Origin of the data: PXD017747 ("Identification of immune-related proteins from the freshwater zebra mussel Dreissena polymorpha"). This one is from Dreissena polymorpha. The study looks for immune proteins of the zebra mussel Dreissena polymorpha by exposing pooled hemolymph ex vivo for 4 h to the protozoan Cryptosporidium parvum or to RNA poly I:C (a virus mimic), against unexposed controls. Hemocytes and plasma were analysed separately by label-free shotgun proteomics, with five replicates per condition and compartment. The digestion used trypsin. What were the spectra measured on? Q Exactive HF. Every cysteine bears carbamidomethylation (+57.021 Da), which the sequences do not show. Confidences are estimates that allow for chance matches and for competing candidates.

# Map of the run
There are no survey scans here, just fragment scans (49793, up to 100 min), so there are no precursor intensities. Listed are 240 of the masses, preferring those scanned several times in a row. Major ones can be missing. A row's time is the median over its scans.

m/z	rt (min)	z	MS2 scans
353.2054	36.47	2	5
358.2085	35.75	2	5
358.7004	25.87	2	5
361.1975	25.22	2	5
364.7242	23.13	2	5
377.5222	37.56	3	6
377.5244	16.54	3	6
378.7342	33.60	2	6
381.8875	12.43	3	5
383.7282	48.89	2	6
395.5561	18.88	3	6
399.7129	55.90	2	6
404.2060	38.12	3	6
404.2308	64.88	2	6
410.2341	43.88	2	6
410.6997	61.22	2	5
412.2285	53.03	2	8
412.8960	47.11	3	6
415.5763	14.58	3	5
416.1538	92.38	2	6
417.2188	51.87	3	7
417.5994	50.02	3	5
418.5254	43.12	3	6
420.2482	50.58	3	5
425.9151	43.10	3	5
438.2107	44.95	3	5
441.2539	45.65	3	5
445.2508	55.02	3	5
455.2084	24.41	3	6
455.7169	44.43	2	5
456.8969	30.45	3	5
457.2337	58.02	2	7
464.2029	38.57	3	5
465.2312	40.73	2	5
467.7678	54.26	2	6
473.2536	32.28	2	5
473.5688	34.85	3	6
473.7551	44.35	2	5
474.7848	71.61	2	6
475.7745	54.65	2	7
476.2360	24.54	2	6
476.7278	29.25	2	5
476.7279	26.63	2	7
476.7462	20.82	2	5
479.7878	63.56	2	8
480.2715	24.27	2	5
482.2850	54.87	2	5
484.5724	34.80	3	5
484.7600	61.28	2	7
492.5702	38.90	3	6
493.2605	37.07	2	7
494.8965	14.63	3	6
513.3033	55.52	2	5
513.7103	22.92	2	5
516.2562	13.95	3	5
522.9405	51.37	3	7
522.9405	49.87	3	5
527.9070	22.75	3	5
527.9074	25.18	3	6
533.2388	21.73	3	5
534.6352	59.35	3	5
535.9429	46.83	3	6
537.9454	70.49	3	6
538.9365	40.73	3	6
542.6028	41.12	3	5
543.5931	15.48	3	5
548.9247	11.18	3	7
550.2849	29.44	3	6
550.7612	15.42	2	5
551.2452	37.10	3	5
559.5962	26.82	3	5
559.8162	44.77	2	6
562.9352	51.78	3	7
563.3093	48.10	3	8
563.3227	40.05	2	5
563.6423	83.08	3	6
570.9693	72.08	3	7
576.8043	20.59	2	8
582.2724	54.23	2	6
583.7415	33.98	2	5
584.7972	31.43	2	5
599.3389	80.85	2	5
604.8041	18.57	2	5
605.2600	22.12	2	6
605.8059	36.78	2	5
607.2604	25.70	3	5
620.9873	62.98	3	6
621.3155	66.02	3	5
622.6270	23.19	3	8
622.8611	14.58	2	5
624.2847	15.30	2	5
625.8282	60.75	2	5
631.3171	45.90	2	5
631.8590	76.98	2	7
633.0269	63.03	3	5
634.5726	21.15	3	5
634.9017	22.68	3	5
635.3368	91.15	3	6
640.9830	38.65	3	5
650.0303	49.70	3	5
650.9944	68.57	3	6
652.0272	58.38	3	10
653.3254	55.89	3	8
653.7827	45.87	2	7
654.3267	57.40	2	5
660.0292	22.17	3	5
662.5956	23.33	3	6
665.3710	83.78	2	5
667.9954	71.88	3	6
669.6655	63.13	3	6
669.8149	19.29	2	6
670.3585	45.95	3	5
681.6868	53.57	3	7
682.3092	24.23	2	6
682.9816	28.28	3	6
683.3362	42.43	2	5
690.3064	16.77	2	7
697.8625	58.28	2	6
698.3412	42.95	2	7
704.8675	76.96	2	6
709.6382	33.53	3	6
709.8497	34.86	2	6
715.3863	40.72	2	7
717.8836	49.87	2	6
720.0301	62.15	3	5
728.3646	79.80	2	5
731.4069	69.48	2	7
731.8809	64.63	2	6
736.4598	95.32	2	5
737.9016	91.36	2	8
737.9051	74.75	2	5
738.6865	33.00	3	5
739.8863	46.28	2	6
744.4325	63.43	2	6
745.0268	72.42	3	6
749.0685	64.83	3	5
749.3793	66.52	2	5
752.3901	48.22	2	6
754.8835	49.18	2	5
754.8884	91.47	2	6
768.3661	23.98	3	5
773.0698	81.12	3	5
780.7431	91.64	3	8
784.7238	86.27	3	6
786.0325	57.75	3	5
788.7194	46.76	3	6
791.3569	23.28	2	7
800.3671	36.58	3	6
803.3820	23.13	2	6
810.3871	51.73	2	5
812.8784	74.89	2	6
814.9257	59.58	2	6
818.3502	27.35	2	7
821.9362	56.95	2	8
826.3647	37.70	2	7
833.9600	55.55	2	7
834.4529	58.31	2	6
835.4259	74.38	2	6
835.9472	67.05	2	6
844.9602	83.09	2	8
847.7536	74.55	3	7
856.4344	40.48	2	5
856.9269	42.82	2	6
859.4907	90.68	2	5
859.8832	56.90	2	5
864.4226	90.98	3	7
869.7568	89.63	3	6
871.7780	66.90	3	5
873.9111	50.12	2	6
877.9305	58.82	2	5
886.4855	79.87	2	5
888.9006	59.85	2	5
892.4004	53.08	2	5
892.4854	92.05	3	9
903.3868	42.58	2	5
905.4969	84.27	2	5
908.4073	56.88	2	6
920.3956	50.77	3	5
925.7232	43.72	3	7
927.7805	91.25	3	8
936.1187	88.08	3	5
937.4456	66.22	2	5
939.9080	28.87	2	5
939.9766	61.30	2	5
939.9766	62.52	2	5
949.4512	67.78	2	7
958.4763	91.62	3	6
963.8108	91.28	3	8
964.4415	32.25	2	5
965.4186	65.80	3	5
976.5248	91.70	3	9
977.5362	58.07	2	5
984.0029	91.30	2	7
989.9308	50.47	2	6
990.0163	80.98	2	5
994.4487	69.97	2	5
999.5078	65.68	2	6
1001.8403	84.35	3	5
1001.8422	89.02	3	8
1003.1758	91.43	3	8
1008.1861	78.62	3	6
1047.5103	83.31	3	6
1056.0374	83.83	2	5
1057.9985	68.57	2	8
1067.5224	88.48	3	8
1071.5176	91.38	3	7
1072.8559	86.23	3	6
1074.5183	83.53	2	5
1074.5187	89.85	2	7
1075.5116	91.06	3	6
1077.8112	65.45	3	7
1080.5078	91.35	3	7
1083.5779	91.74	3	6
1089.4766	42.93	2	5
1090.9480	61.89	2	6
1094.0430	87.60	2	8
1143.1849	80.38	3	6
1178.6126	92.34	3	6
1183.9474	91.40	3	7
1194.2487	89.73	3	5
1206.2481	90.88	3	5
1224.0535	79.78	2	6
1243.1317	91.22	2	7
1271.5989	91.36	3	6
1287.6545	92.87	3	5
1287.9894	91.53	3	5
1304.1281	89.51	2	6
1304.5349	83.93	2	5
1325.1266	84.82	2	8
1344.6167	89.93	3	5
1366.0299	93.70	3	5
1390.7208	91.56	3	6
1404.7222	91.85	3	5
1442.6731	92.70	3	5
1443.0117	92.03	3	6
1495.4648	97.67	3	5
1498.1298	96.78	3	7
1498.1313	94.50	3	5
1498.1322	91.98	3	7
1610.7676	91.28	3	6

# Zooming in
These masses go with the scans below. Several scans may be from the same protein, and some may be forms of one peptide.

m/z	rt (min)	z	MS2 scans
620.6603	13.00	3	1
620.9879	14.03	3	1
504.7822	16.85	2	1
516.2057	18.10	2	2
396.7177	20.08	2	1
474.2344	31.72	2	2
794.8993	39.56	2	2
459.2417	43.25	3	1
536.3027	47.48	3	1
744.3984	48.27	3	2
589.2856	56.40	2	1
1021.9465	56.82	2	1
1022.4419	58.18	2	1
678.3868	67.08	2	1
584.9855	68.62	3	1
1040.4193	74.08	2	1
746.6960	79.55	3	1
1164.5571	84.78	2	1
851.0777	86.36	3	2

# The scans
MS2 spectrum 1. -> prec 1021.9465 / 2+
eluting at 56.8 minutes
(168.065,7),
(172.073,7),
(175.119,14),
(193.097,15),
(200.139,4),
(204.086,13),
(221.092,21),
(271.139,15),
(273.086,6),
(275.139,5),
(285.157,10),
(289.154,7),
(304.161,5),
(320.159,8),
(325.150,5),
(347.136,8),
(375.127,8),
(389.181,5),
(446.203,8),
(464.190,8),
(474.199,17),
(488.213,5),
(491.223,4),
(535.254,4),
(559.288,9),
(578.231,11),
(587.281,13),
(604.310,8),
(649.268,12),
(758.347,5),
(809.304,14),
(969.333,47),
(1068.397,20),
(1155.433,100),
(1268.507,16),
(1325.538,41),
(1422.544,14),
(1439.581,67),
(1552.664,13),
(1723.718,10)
Labelled peaks:
175.12 y(1) +R
304.16 y(2) +E
464.19 y(3) +C
578.23 y(4) +N
649.27 y(5) +A
809.30 y(6) +C
969.33 y(7) +C
1068.40 y(8) +V
1155.43 y(9) +S
1268.51 y(10) +I
1325.54 y(11) +G
1439.58 y(12) +N
1552.66 y(13) +I
1723.72 y(15) +GN
221.09 b(2) +GY
320.16 b(3) +V
491.22 b(5) +GN
604.31 b(6) +I
1422.54 y(12)-NH3
474.20 b(5)-NH3
587.28 b(6)-NH3
758.35 b(8)-NH3
193.10 a(2)
172.07 int. GN
271.14 int. VGN
285.16 int. GNI
347.14 int. SVC
Possible identities:
* GYVGNINGISVCCANCER [99%]

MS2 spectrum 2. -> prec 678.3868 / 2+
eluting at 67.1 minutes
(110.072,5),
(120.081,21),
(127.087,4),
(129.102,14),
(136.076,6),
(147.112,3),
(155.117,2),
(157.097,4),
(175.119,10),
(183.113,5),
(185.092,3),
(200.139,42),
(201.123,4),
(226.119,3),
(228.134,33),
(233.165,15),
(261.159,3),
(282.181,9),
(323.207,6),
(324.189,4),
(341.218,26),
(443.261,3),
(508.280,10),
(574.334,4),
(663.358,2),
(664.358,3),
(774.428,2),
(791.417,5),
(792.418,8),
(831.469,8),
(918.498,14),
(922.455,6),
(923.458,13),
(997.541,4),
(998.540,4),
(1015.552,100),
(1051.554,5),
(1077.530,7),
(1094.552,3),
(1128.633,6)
Labelled peaks:
175.12 y(1) +R
574.33 y(5)
831.47 y(8) +GSI
918.50 y(9) +S
1015.55 y(10) +P
508.28 y(10)^2
1128.63 y(11) +L
228.13 b(2) +NL
341.22 b(3) +L
443.26 y(4)-NH3
997.54 y(10)-H2O
323.21 b(3)-H2O
324.19 b(3)-NH3
200.14 a(2)
157.10 int. PS-CO
183.11 int. SI-H2O
185.09 int. PS
201.12 int. SI
998.54 y(10)-H2O M+1
Possible identities:
* NLLPSGSINALTR [99%]

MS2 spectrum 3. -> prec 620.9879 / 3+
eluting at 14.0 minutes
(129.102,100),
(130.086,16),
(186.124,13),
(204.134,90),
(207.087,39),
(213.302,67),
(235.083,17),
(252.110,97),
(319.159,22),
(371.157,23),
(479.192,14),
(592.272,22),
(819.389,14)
Labelled peaks:
204.13 y(2) +GK
319.16 y(3) +N[Deamidated]
479.19 y(4) +C
592.27 y(5) +L
819.39 y(7) +NL
252.11 b(2) +HN
129.10 y(1)-H2O
130.09 y(1)-NH3
186.12 y(2)-H2O
235.08 b(2)-NH3
371.16 b(3)-H2O
Possible identities:
* HNHKAPTKQNLLCN[Deamidated]GK [90%]

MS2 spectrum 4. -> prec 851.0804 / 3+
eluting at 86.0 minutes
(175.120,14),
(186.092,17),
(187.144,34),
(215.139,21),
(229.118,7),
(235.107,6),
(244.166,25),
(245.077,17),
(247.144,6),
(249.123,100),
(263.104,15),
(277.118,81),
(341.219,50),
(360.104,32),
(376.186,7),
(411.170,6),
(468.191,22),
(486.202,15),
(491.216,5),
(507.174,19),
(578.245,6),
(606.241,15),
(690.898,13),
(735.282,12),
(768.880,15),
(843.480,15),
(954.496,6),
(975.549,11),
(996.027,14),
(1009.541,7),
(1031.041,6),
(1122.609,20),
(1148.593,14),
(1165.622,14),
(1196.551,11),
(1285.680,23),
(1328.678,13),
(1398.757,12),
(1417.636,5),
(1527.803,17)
Labelled peaks: -
Possible identities: no confident match

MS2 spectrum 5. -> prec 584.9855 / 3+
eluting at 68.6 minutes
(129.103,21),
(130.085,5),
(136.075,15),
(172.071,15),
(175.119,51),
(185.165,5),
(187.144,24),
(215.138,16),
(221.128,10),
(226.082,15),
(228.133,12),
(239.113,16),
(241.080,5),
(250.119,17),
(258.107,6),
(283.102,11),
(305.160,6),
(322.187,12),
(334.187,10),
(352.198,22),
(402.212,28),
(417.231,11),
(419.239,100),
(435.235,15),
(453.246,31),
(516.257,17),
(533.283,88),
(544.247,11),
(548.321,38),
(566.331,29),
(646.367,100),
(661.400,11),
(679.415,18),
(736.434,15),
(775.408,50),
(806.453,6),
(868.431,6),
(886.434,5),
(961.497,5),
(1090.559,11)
Labelled peaks:
175.12 y(1) +R
322.19 y(2) +F
419.24 y(3) +P
533.28 y(4) +N
646.37 y(5) +L
775.41 y(6) +E
215.14 b(2) +TI
352.20 b(3) +H
453.25 b(4) +T
566.33 b(5) +L
679.42 b(6) +L
736.43 b(7) +G
305.16 y(2)-NH3
402.21 y(3)-NH3
516.26 y(4)-NH3
886.43 y(7)-NH3
334.19 b(3)-H2O
435.24 b(4)-H2O
548.32 b(5)-H2O
661.40 b(6)-H2O
417.23 b(8)-NH3^2
1090.56 b(10)-NH3
187.14 a(2)
172.07 int. GN
228.13 int. LN
239.11 int. HT
258.11 int. QE
Possible identities:
* TIHTLLGNQELNPFR [75%]
* anything else [25%]

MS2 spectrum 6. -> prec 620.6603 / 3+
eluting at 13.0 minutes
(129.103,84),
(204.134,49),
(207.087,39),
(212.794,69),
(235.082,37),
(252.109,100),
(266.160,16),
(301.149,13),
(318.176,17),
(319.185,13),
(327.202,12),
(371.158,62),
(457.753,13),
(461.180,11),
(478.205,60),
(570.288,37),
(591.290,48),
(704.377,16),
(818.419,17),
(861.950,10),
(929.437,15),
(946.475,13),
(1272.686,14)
Relative to scan 3, the neutral mass is about 0.98 Da lighter. Shared peaks include that scan's b(2) and y(2). Shifted by that mass: scan 3's y(3) to 318.18, y(4) to 478.21, y(5) to 591.29, y(7) to 818.42.
Labelled peaks:
204.13 y(2) +GK
318.18 y(3) +N
478.21 y(4) +C
591.29 y(5) +L
704.38 y(6) +L
818.42 y(7) +N
946.48 y(8) +Q
1272.69 y(11) +PTK
861.95 y(15)^2
252.11 b(2) +HN
457.75 b(8)^2
129.10 y(1)-H2O
301.15 y(3)-NH3
461.18 y(4)-NH3
929.44 y(8)-NH3
235.08 b(2)-NH3
371.16 b(3)-H2O
570.29 b(5)-H2O
266.16 int. HK
327.20 int. PTK
Possible identities:
* HNHKAPTKQNLLCNGK [99%]

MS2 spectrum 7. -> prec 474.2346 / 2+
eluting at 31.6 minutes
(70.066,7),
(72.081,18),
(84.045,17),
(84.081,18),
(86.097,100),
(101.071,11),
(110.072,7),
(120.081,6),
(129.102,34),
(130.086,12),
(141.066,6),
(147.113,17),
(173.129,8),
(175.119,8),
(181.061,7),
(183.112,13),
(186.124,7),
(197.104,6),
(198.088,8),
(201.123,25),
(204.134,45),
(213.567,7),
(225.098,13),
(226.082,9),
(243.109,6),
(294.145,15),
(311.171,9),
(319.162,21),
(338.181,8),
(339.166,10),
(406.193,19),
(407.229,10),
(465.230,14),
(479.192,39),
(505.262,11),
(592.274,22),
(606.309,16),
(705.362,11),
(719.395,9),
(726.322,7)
Compared with scan 3, this peptide measures about 913.49 Da lighter. Shared peaks include scan 3's y(2), y(3), y(4) and y(5).
Labelled peaks:
147.11 y(1) +K
204.13 y(2) +G
319.16 y(3) +N[Deamidated]
479.19 y(4) +C
592.27 y(5) +L
705.36 y(6) +L
243.11 b(2) +QN
129.10 y(1)-H2O
130.09 y(1)-NH3
186.12 y(2)-H2O
225.10 b(2)-H2O
226.08 b(2)-NH3
338.18 b(3)-H2O
339.17 b(3)-NH3
726.32 b(6)-H2O
101.07 a(1)
465.23 precursor-H2O^2
84.05 imm(Q-NH3)
84.08 imm(K-NH3)
86.10 imm(L/I)
Possible identities:
* QNLLCN[Deamidated]GK [99%]

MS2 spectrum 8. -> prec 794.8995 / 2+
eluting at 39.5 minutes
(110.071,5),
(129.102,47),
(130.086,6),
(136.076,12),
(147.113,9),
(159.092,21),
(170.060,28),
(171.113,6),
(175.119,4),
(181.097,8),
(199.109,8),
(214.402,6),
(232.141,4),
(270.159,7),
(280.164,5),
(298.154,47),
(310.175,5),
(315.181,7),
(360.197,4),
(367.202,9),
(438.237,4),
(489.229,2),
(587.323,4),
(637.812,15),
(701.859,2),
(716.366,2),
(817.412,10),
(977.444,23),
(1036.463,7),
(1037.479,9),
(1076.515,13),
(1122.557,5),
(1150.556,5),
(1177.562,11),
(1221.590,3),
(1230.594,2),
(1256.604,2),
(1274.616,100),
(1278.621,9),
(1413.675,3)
Labelled peaks:
175.12 y(1) +R
232.14 y(2) +G
360.20 y(3) +Q
587.32 y(5) +NI
716.37 y(6) +E
817.41 y(7) +T
977.44 y(8) +C
489.23 y(8)^2
1076.52 y(9) +V
1177.56 y(10) +T
1274.62 y(11) +P
637.81 y(11)^2
701.86 y(12)^2 +K
315.18 b(2) +WK
1256.60 y(11)-H2O
298.15 b(2)-NH3
171.11 int. PT-CO
181.10 int. PT-H2O
199.11 int. PT
159.09 imm(W)
Possible identities:
* WKPTVCTENIQGR [99%]

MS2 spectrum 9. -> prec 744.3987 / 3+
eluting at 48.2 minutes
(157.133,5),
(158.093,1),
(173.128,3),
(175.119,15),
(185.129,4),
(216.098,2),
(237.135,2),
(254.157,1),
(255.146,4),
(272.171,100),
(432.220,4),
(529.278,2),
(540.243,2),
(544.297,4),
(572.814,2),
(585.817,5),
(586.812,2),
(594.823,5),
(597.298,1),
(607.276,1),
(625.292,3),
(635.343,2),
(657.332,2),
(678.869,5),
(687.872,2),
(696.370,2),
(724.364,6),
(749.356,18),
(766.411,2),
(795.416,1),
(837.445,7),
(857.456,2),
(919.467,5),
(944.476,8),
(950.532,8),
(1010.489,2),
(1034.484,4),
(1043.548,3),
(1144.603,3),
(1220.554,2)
Labelled peaks:
175.12 y(1) +R
272.17 y(2) +P
529.28 y(5) +AAD
657.33 y(6) +Q
857.46 y(8) +IS
944.48 y(9) +S
1043.55 y(10) +V
1144.60 y(11) +T
185.13 b(2) +LA
625.29 b(6)
724.36 b(7) +V
837.45 b(8) +I
950.53 b(9) +I
544.30 b(10)^2 +H
594.82 b(11)^2 +T
687.87 b(13)^2 +VS
158.09 y(1)-NH3
255.15 y(2)-NH3
607.28 b(6)-H2O
585.82 b(11)-H2O^2
635.34 b(12)-H2O^2
678.87 b(13)-H2O^2
157.13 a(2)
597.30 a(6)
696.37 a(7)
216.10 int. SQ
237.14 int. HV
Possible identities:
* LASESHVIIHTVSISQAADPR [99%]

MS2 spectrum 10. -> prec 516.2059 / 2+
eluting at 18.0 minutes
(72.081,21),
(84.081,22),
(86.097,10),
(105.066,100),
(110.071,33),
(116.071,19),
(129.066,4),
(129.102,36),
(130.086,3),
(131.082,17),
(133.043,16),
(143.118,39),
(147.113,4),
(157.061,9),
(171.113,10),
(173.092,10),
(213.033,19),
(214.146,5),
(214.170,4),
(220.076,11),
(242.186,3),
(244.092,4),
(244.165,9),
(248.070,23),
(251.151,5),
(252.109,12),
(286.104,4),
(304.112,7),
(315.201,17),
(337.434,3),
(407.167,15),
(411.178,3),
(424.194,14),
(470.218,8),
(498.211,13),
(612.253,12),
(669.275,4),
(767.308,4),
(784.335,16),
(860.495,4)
Labelled peaks:
116.07 y(1) +P
173.09 y(2) +G
424.19 y(4) +HN
784.34 y(7) +SCL
248.07 b(2) +SC
407.17 y(4)-NH3
767.31 y(7)-NH3
220.08 a(2)
411.18 int. CLH
498.21 int. SCLH
86.10 imm(L/I)
110.07 imm(H)
133.04 imm(C(cam))
Possible identities:
* SCSCLHNGP [98%]

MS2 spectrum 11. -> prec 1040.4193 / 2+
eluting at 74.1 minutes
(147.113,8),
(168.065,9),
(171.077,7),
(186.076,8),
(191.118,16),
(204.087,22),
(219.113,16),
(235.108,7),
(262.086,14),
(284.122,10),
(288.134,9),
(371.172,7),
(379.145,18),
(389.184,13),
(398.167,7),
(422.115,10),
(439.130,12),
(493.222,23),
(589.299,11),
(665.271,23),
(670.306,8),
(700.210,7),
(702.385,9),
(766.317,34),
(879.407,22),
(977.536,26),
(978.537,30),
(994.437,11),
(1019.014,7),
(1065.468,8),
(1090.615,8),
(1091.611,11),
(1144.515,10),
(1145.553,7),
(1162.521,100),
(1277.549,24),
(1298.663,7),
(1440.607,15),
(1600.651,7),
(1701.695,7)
Labelled peaks:
147.11 y(1) +K
493.22 y(3) +CW
665.27 y(5) +GD
766.32 y(6) +T
879.41 y(7) +I
994.44 y(8) +D
1065.47 y(9) +A
1162.52 y(10) +P
1277.55 y(11) +D
1440.61 y(12) +Y
1600.65 y(13) +C
1701.70 y(14) +T
219.11 b(2) +AF
379.15 b(3) +C
1144.52 y(10)-H2O
191.12 a(2)
262.09 int. CT
284.12 int. DPA
422.12 int. CTC
439.13 int. CYD
Possible identities:
* AFCTCYDPADITGDCWK [99%]

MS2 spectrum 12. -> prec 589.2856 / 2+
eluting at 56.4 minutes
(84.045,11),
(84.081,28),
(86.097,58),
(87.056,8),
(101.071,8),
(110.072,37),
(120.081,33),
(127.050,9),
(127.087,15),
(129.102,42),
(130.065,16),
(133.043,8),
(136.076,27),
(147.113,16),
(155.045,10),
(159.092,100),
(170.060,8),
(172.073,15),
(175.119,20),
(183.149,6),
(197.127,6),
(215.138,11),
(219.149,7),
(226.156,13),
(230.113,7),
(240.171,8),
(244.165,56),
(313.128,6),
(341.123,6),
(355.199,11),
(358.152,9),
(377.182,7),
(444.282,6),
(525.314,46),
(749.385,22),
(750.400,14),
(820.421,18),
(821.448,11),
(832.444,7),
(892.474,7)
Labelled peaks:
147.11 y(1) +K
244.17 y(2) +P
749.39 y(6)
820.42 y(7) +A
172.07 b(2) +GN
358.15 b(3) +W
129.10 y(1)-H2O
226.16 y(2)-H2O
355.20 y(3)-H2O
155.05 b(2)-NH3
341.12 b(3)-NH3
377.18 int. TQF
84.05 imm(E-H2O)
84.08 imm(K-NH3)
87.06 imm(N)
101.07 imm(Q)
120.08 imm(F)
159.09 imm(W)
Possible identities:
* GNWATQFEPK [99%]

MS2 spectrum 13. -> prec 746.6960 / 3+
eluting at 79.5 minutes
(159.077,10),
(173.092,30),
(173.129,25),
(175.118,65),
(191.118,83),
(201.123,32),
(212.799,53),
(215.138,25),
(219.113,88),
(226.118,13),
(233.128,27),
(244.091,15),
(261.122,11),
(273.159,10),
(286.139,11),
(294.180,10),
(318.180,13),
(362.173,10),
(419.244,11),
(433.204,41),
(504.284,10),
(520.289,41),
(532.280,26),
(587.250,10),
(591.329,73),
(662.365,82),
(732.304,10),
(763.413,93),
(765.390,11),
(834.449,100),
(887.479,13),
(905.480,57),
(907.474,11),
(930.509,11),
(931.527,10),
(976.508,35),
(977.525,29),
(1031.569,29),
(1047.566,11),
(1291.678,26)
Labelled peaks:
175.12 y(1) +R
419.24 y(3) +IM
520.29 y(4) +T
591.33 y(5) +A
662.37 y(6) +A
763.41 y(7) +T
834.45 y(8) +A
905.48 y(9) +A
976.51 y(10) +A
1047.57 y(11) +A
219.11 b(2) +AF
318.18 b(3) +V
433.20 b(4) +D
532.28 b(5) +V
887.48 y(9)-H2O
191.12 a(2)
504.28 a(5)
159.08 int. GT
173.09 int. AT
215.14 int. TI
244.09 int. NE
362.17 int. FVD
Possible identities:
* AFVDVNEEGTEAAAATAATIMR [99%]

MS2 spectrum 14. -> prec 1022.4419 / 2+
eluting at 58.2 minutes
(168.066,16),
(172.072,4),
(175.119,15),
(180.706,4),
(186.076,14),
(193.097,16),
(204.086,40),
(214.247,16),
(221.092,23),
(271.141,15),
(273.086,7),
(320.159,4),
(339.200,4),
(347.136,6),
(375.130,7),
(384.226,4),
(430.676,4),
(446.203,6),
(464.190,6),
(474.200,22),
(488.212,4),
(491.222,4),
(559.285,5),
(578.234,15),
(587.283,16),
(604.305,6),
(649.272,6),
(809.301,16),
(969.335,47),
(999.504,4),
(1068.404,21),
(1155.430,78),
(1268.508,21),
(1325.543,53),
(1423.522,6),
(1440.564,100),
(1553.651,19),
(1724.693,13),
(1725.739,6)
Relative to scan 1, this peptide measures about 0.99 Da heavier. Shared peaks include that scan's y(4), y(5), y(6), y(7), y(8), y(9), y(10) and y(11). Moved by the same mass: scan 1's y(12) to 1440.56, y(13) to 1553.65, y(15) to 1724.69.
Labelled peaks:
175.12 y(1) +R
464.19 y(3) +CE
578.23 y(4) +N
649.27 y(5) +A
809.30 y(6) +C
969.34 y(7) +C
1068.40 y(8) +V
1155.43 y(9) +S
1268.51 y(10) +I
1325.54 y(11) +G
1440.56 y(12) +N[Deamidated]
1553.65 y(13) +I
1724.69 y(15) +GN
221.09 b(2) +GY
320.16 b(3) +V
491.22 b(5) +GN
604.31 b(6) +I
1423.52 y(12)-NH3
474.20 b(5)-NH3
587.28 b(6)-NH3
193.10 a(2)
172.07 int. GN
271.14 int. VGN
347.14 int. SVC
384.23 int. VGNI
Possible identities:
* GYVGNIN[Deamidated]GISVCCANCER [99%]

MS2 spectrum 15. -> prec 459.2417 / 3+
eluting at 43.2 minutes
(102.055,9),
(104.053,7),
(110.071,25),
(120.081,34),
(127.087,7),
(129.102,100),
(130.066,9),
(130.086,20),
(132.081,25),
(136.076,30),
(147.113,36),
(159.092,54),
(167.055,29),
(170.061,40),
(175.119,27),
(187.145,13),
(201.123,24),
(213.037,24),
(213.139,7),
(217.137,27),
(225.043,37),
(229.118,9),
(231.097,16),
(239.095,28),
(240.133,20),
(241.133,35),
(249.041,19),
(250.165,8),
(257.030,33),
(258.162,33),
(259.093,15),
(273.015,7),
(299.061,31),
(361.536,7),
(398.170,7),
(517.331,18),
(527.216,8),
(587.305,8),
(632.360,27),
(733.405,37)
Labelled peaks:
147.11 y(1) +K
517.33 y(4) +EKI
632.36 y(5) +D
733.41 y(6) +T
129.10 y(1)-H2O
130.09 y(1)-NH3
250.17 y(4)-H2O^2
258.16 a(2)
102.06 imm(E)
159.09 imm(W)
Possible identities:
* WVEEVTDEKIK [90%]

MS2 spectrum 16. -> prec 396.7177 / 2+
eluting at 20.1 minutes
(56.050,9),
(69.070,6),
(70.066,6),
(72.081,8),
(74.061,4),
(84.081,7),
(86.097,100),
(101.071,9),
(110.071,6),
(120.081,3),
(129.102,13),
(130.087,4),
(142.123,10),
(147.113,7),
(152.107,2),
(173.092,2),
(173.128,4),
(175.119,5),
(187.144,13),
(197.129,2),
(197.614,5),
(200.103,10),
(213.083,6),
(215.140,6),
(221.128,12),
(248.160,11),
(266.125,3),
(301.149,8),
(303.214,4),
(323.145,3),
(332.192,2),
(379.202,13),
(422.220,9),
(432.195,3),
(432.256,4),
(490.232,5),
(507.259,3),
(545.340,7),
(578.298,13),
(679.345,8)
Labelled peaks:
147.11 y(1) +K
248.16 y(2) +T
379.20 y(3) +M
507.26 y(4) +Q
578.30 y(5) +A
679.35 y(6) +T
215.14 b(2) +IT
129.10 y(1)-H2O
130.09 y(1)-NH3
490.23 y(4)-NH3
197.13 b(2)-H2O
187.14 a(2)
173.09 int. TA
200.10 int. AQ
301.15 int. TAQ
432.20 int. TAQM
74.06 imm(T)
84.08 imm(K-NH3)
86.10 imm(L/I)
101.07 imm(Q)
Possible identities:
* ITAQMTK [99%]

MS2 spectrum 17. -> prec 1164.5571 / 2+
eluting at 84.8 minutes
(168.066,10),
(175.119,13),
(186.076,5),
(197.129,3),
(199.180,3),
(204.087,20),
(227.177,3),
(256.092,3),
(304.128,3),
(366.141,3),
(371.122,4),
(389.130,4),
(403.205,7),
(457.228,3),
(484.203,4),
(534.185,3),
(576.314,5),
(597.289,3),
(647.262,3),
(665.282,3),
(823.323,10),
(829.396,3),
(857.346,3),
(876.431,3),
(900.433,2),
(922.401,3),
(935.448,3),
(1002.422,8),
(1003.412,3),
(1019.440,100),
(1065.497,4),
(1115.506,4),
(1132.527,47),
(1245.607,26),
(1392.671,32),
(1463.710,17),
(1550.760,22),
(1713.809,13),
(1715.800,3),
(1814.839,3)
Labelled peaks:
175.12 y(1) +R
403.21 y(3) +NN
823.32 y(6) +CME
922.40 y(7) +V
1019.44 y(8) +P
1132.53 y(9) +L
1245.61 y(10) +I
1392.67 y(11) +F
1463.71 y(12) +A
1550.76 y(13) +S
1713.81 y(14) +Y
1814.84 y(15) +T
227.18 b(2) +IL
457.23 b(4) +DD
1002.42 y(8)-NH3
1115.51 y(9)-NH3
597.29 b(6)-H2O
1065.50 b(10)-H2O
199.18 a(2)
197.13 int. PV
389.13 int. DDGT
Possible identities:
* ILDDGTYSAFILPVCMENNR [99%]

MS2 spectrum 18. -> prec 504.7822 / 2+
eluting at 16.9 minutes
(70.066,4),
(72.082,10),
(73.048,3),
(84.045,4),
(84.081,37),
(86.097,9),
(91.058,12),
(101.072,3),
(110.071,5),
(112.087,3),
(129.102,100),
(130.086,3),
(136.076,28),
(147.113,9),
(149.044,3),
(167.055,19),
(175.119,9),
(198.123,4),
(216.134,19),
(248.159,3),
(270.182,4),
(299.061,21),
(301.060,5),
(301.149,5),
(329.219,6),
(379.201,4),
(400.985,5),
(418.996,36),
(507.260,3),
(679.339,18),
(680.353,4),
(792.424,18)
Labelled peaks:
147.11 y(1) +K
248.16 y(2) +T
379.20 y(3) +M
507.26 y(4) +Q
679.34 y(6) +TA
792.42 y(7) +I
216.13 b(2) +SK
329.22 b(3) +I
129.10 y(1)-H2O
130.09 y(1)-NH3
198.12 b(2)-H2O
301.15 int. TAQ
84.05 imm(Q-NH3)
84.08 imm(K-NH3)
86.10 imm(L/I)
101.07 imm(Q)
Possible identities:
* SKITAQMTK as its M+1 isotope [99%]

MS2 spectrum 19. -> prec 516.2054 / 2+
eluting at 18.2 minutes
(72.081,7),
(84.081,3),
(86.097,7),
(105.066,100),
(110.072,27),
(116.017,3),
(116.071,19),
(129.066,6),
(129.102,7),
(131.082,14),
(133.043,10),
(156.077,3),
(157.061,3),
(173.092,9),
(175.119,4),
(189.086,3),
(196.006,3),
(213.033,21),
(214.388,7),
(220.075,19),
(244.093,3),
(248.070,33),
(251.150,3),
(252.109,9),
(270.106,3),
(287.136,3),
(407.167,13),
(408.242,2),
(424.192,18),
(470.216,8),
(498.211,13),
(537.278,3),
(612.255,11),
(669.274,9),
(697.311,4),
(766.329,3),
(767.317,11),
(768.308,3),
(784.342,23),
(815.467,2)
Same precursor as scan 10 and at about the same time. Recurring here: scan 10's b(2), y(1), y(2), y(4) and y(7).
Labelled peaks:
116.07 y(1) +P
173.09 y(2) +G
287.14 y(3) +N
424.19 y(4) +H
537.28 y(5) +L
697.31 y(6) +C
784.34 y(7) +S
248.07 b(2) +SC
270.11 y(3)-NH3
407.17 y(4)-NH3
766.33 y(7)-H2O
767.32 y(7)-NH3
220.08 a(2)
251.15 int. LH
252.11 int. HN
498.21 int. SCLH
86.10 imm(L/I)
110.07 imm(H)
133.04 imm(C(cam))
Possible identities:
* SCSCLHNGP [99%]

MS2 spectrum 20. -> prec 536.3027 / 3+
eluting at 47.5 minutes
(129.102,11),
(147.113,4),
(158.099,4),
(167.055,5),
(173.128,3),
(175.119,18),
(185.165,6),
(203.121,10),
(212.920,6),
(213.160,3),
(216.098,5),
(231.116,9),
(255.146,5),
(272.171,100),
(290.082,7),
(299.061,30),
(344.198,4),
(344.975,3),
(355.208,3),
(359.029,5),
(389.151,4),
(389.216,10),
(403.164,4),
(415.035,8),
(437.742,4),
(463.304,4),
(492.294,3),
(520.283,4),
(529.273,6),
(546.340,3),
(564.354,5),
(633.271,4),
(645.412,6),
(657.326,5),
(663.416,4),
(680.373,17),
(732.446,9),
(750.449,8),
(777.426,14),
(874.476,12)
Compared with scan 9, this peptide measures about 624.29 Da lighter. Shared peaks include that scan's y(1), y(2), y(5) and y(6). Moved by the same mass: that scan's b(8) to 213.16 (b(2) here).
Labelled peaks:
175.12 y(1) +R
272.17 y(2) +P
529.27 y(5) +AAD
657.33 y(6) +Q
213.16 b(2) +VI
463.30 b(4) +IH
564.35 b(5) +T
663.42 b(6) +V
750.45 b(7) +S
255.15 y(2)-NH3
546.34 b(5)-H2O
645.41 b(6)-H2O
732.45 b(7)-H2O
185.17 a(2)
216.10 int. SQ
Possible identities:
* VIIHTVSISQAADPR [99%]

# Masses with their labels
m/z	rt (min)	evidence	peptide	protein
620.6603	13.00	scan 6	HNHKAPTKQNLLCNGK	VWFA domain-containing protein (A0A9D4JKC9)
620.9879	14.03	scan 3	HNHKAPTKQNLLCN[Deamidated]GK	VWFA domain-containing protein (A0A9D4JKC9)
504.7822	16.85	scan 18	SKITAQMTK as its M+1 isotope	VWFA domain-containing protein (A0A9D4JKC9)
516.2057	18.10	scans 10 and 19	SCSCLHNGP	Uncharacterized protein (A0A9D4BMS3)
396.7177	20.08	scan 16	ITAQMTK	VWFA domain-containing protein (A0A9D4JKC9)
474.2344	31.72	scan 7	QNLLCN[Deamidated]GK	VWFA domain-containing protein (A0A9D4JKC9)
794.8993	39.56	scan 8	WKPTVCTENIQGR	VWFA domain-containing protein (A0A9D4JKC9)
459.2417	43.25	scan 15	WVEEVTDEKIK	Serpin domain-containing protein (A0A9D4HR26)
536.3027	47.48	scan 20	VIIHTVSISQAADPR	VWFA domain-containing protein (A0A9D4JKC9)
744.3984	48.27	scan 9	LASESHVIIHTVSISQAADPR	VWFA domain-containing protein (A0A9D4JKC9)
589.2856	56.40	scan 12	GNWATQFEPK	Serpin domain-containing protein (A0A9D4HR26)
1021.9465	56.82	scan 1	GYVGNINGISVCCANCER	Uncharacterized protein (A0A9D4BMS3)
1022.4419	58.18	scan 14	GYVGNIN[Deamidated]GISVCCANCER	Uncharacterized protein (A0A9D4BMS3)
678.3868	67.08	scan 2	NLLPSGSINALTR	Serpin domain-containing protein (A0A9D4HR26)
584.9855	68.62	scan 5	TIHTLLGNQELNPFR (uncertain)	-
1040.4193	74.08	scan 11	AFCTCYDPADITGDCWK	Uncharacterized protein (A0A9D4BMS3)
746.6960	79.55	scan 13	AFVDVNEEGTEAAAATAATIMR	Serpin domain-containing protein (A0A9D4HR26)
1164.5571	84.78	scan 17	ILDDGTYSAFILPVCMENNR	VWFA domain-containing protein (A0A9D4JKC9)
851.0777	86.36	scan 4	unknown	-

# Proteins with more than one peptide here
- Scans 1, 10, 11, 14 and 19: 3 peptides of Uncharacterized protein (DPMN_076850, A0A9D4BMS3). These scans cover residues 71-87, 101-118 and 127-135 of its 135 residues.
- Scans 2, 12, 13 and 15: 4 peptides of Serpin domain-containing protein (DPMN_055935, A0A9D4HR26). These scans cover residues 134-157, 168-177 and 314-335 of its 383 residues.
- Scans 3, 6, 7, 8, 9, 16, 17, 18 and 20: 8 peptides of VWFA domain-containing protein (DPMN_143807, A0A9D4JKC9). These scans cover residues 173-185, 252-267, 352-360, 427-447 and 651-670 of its 908 residues.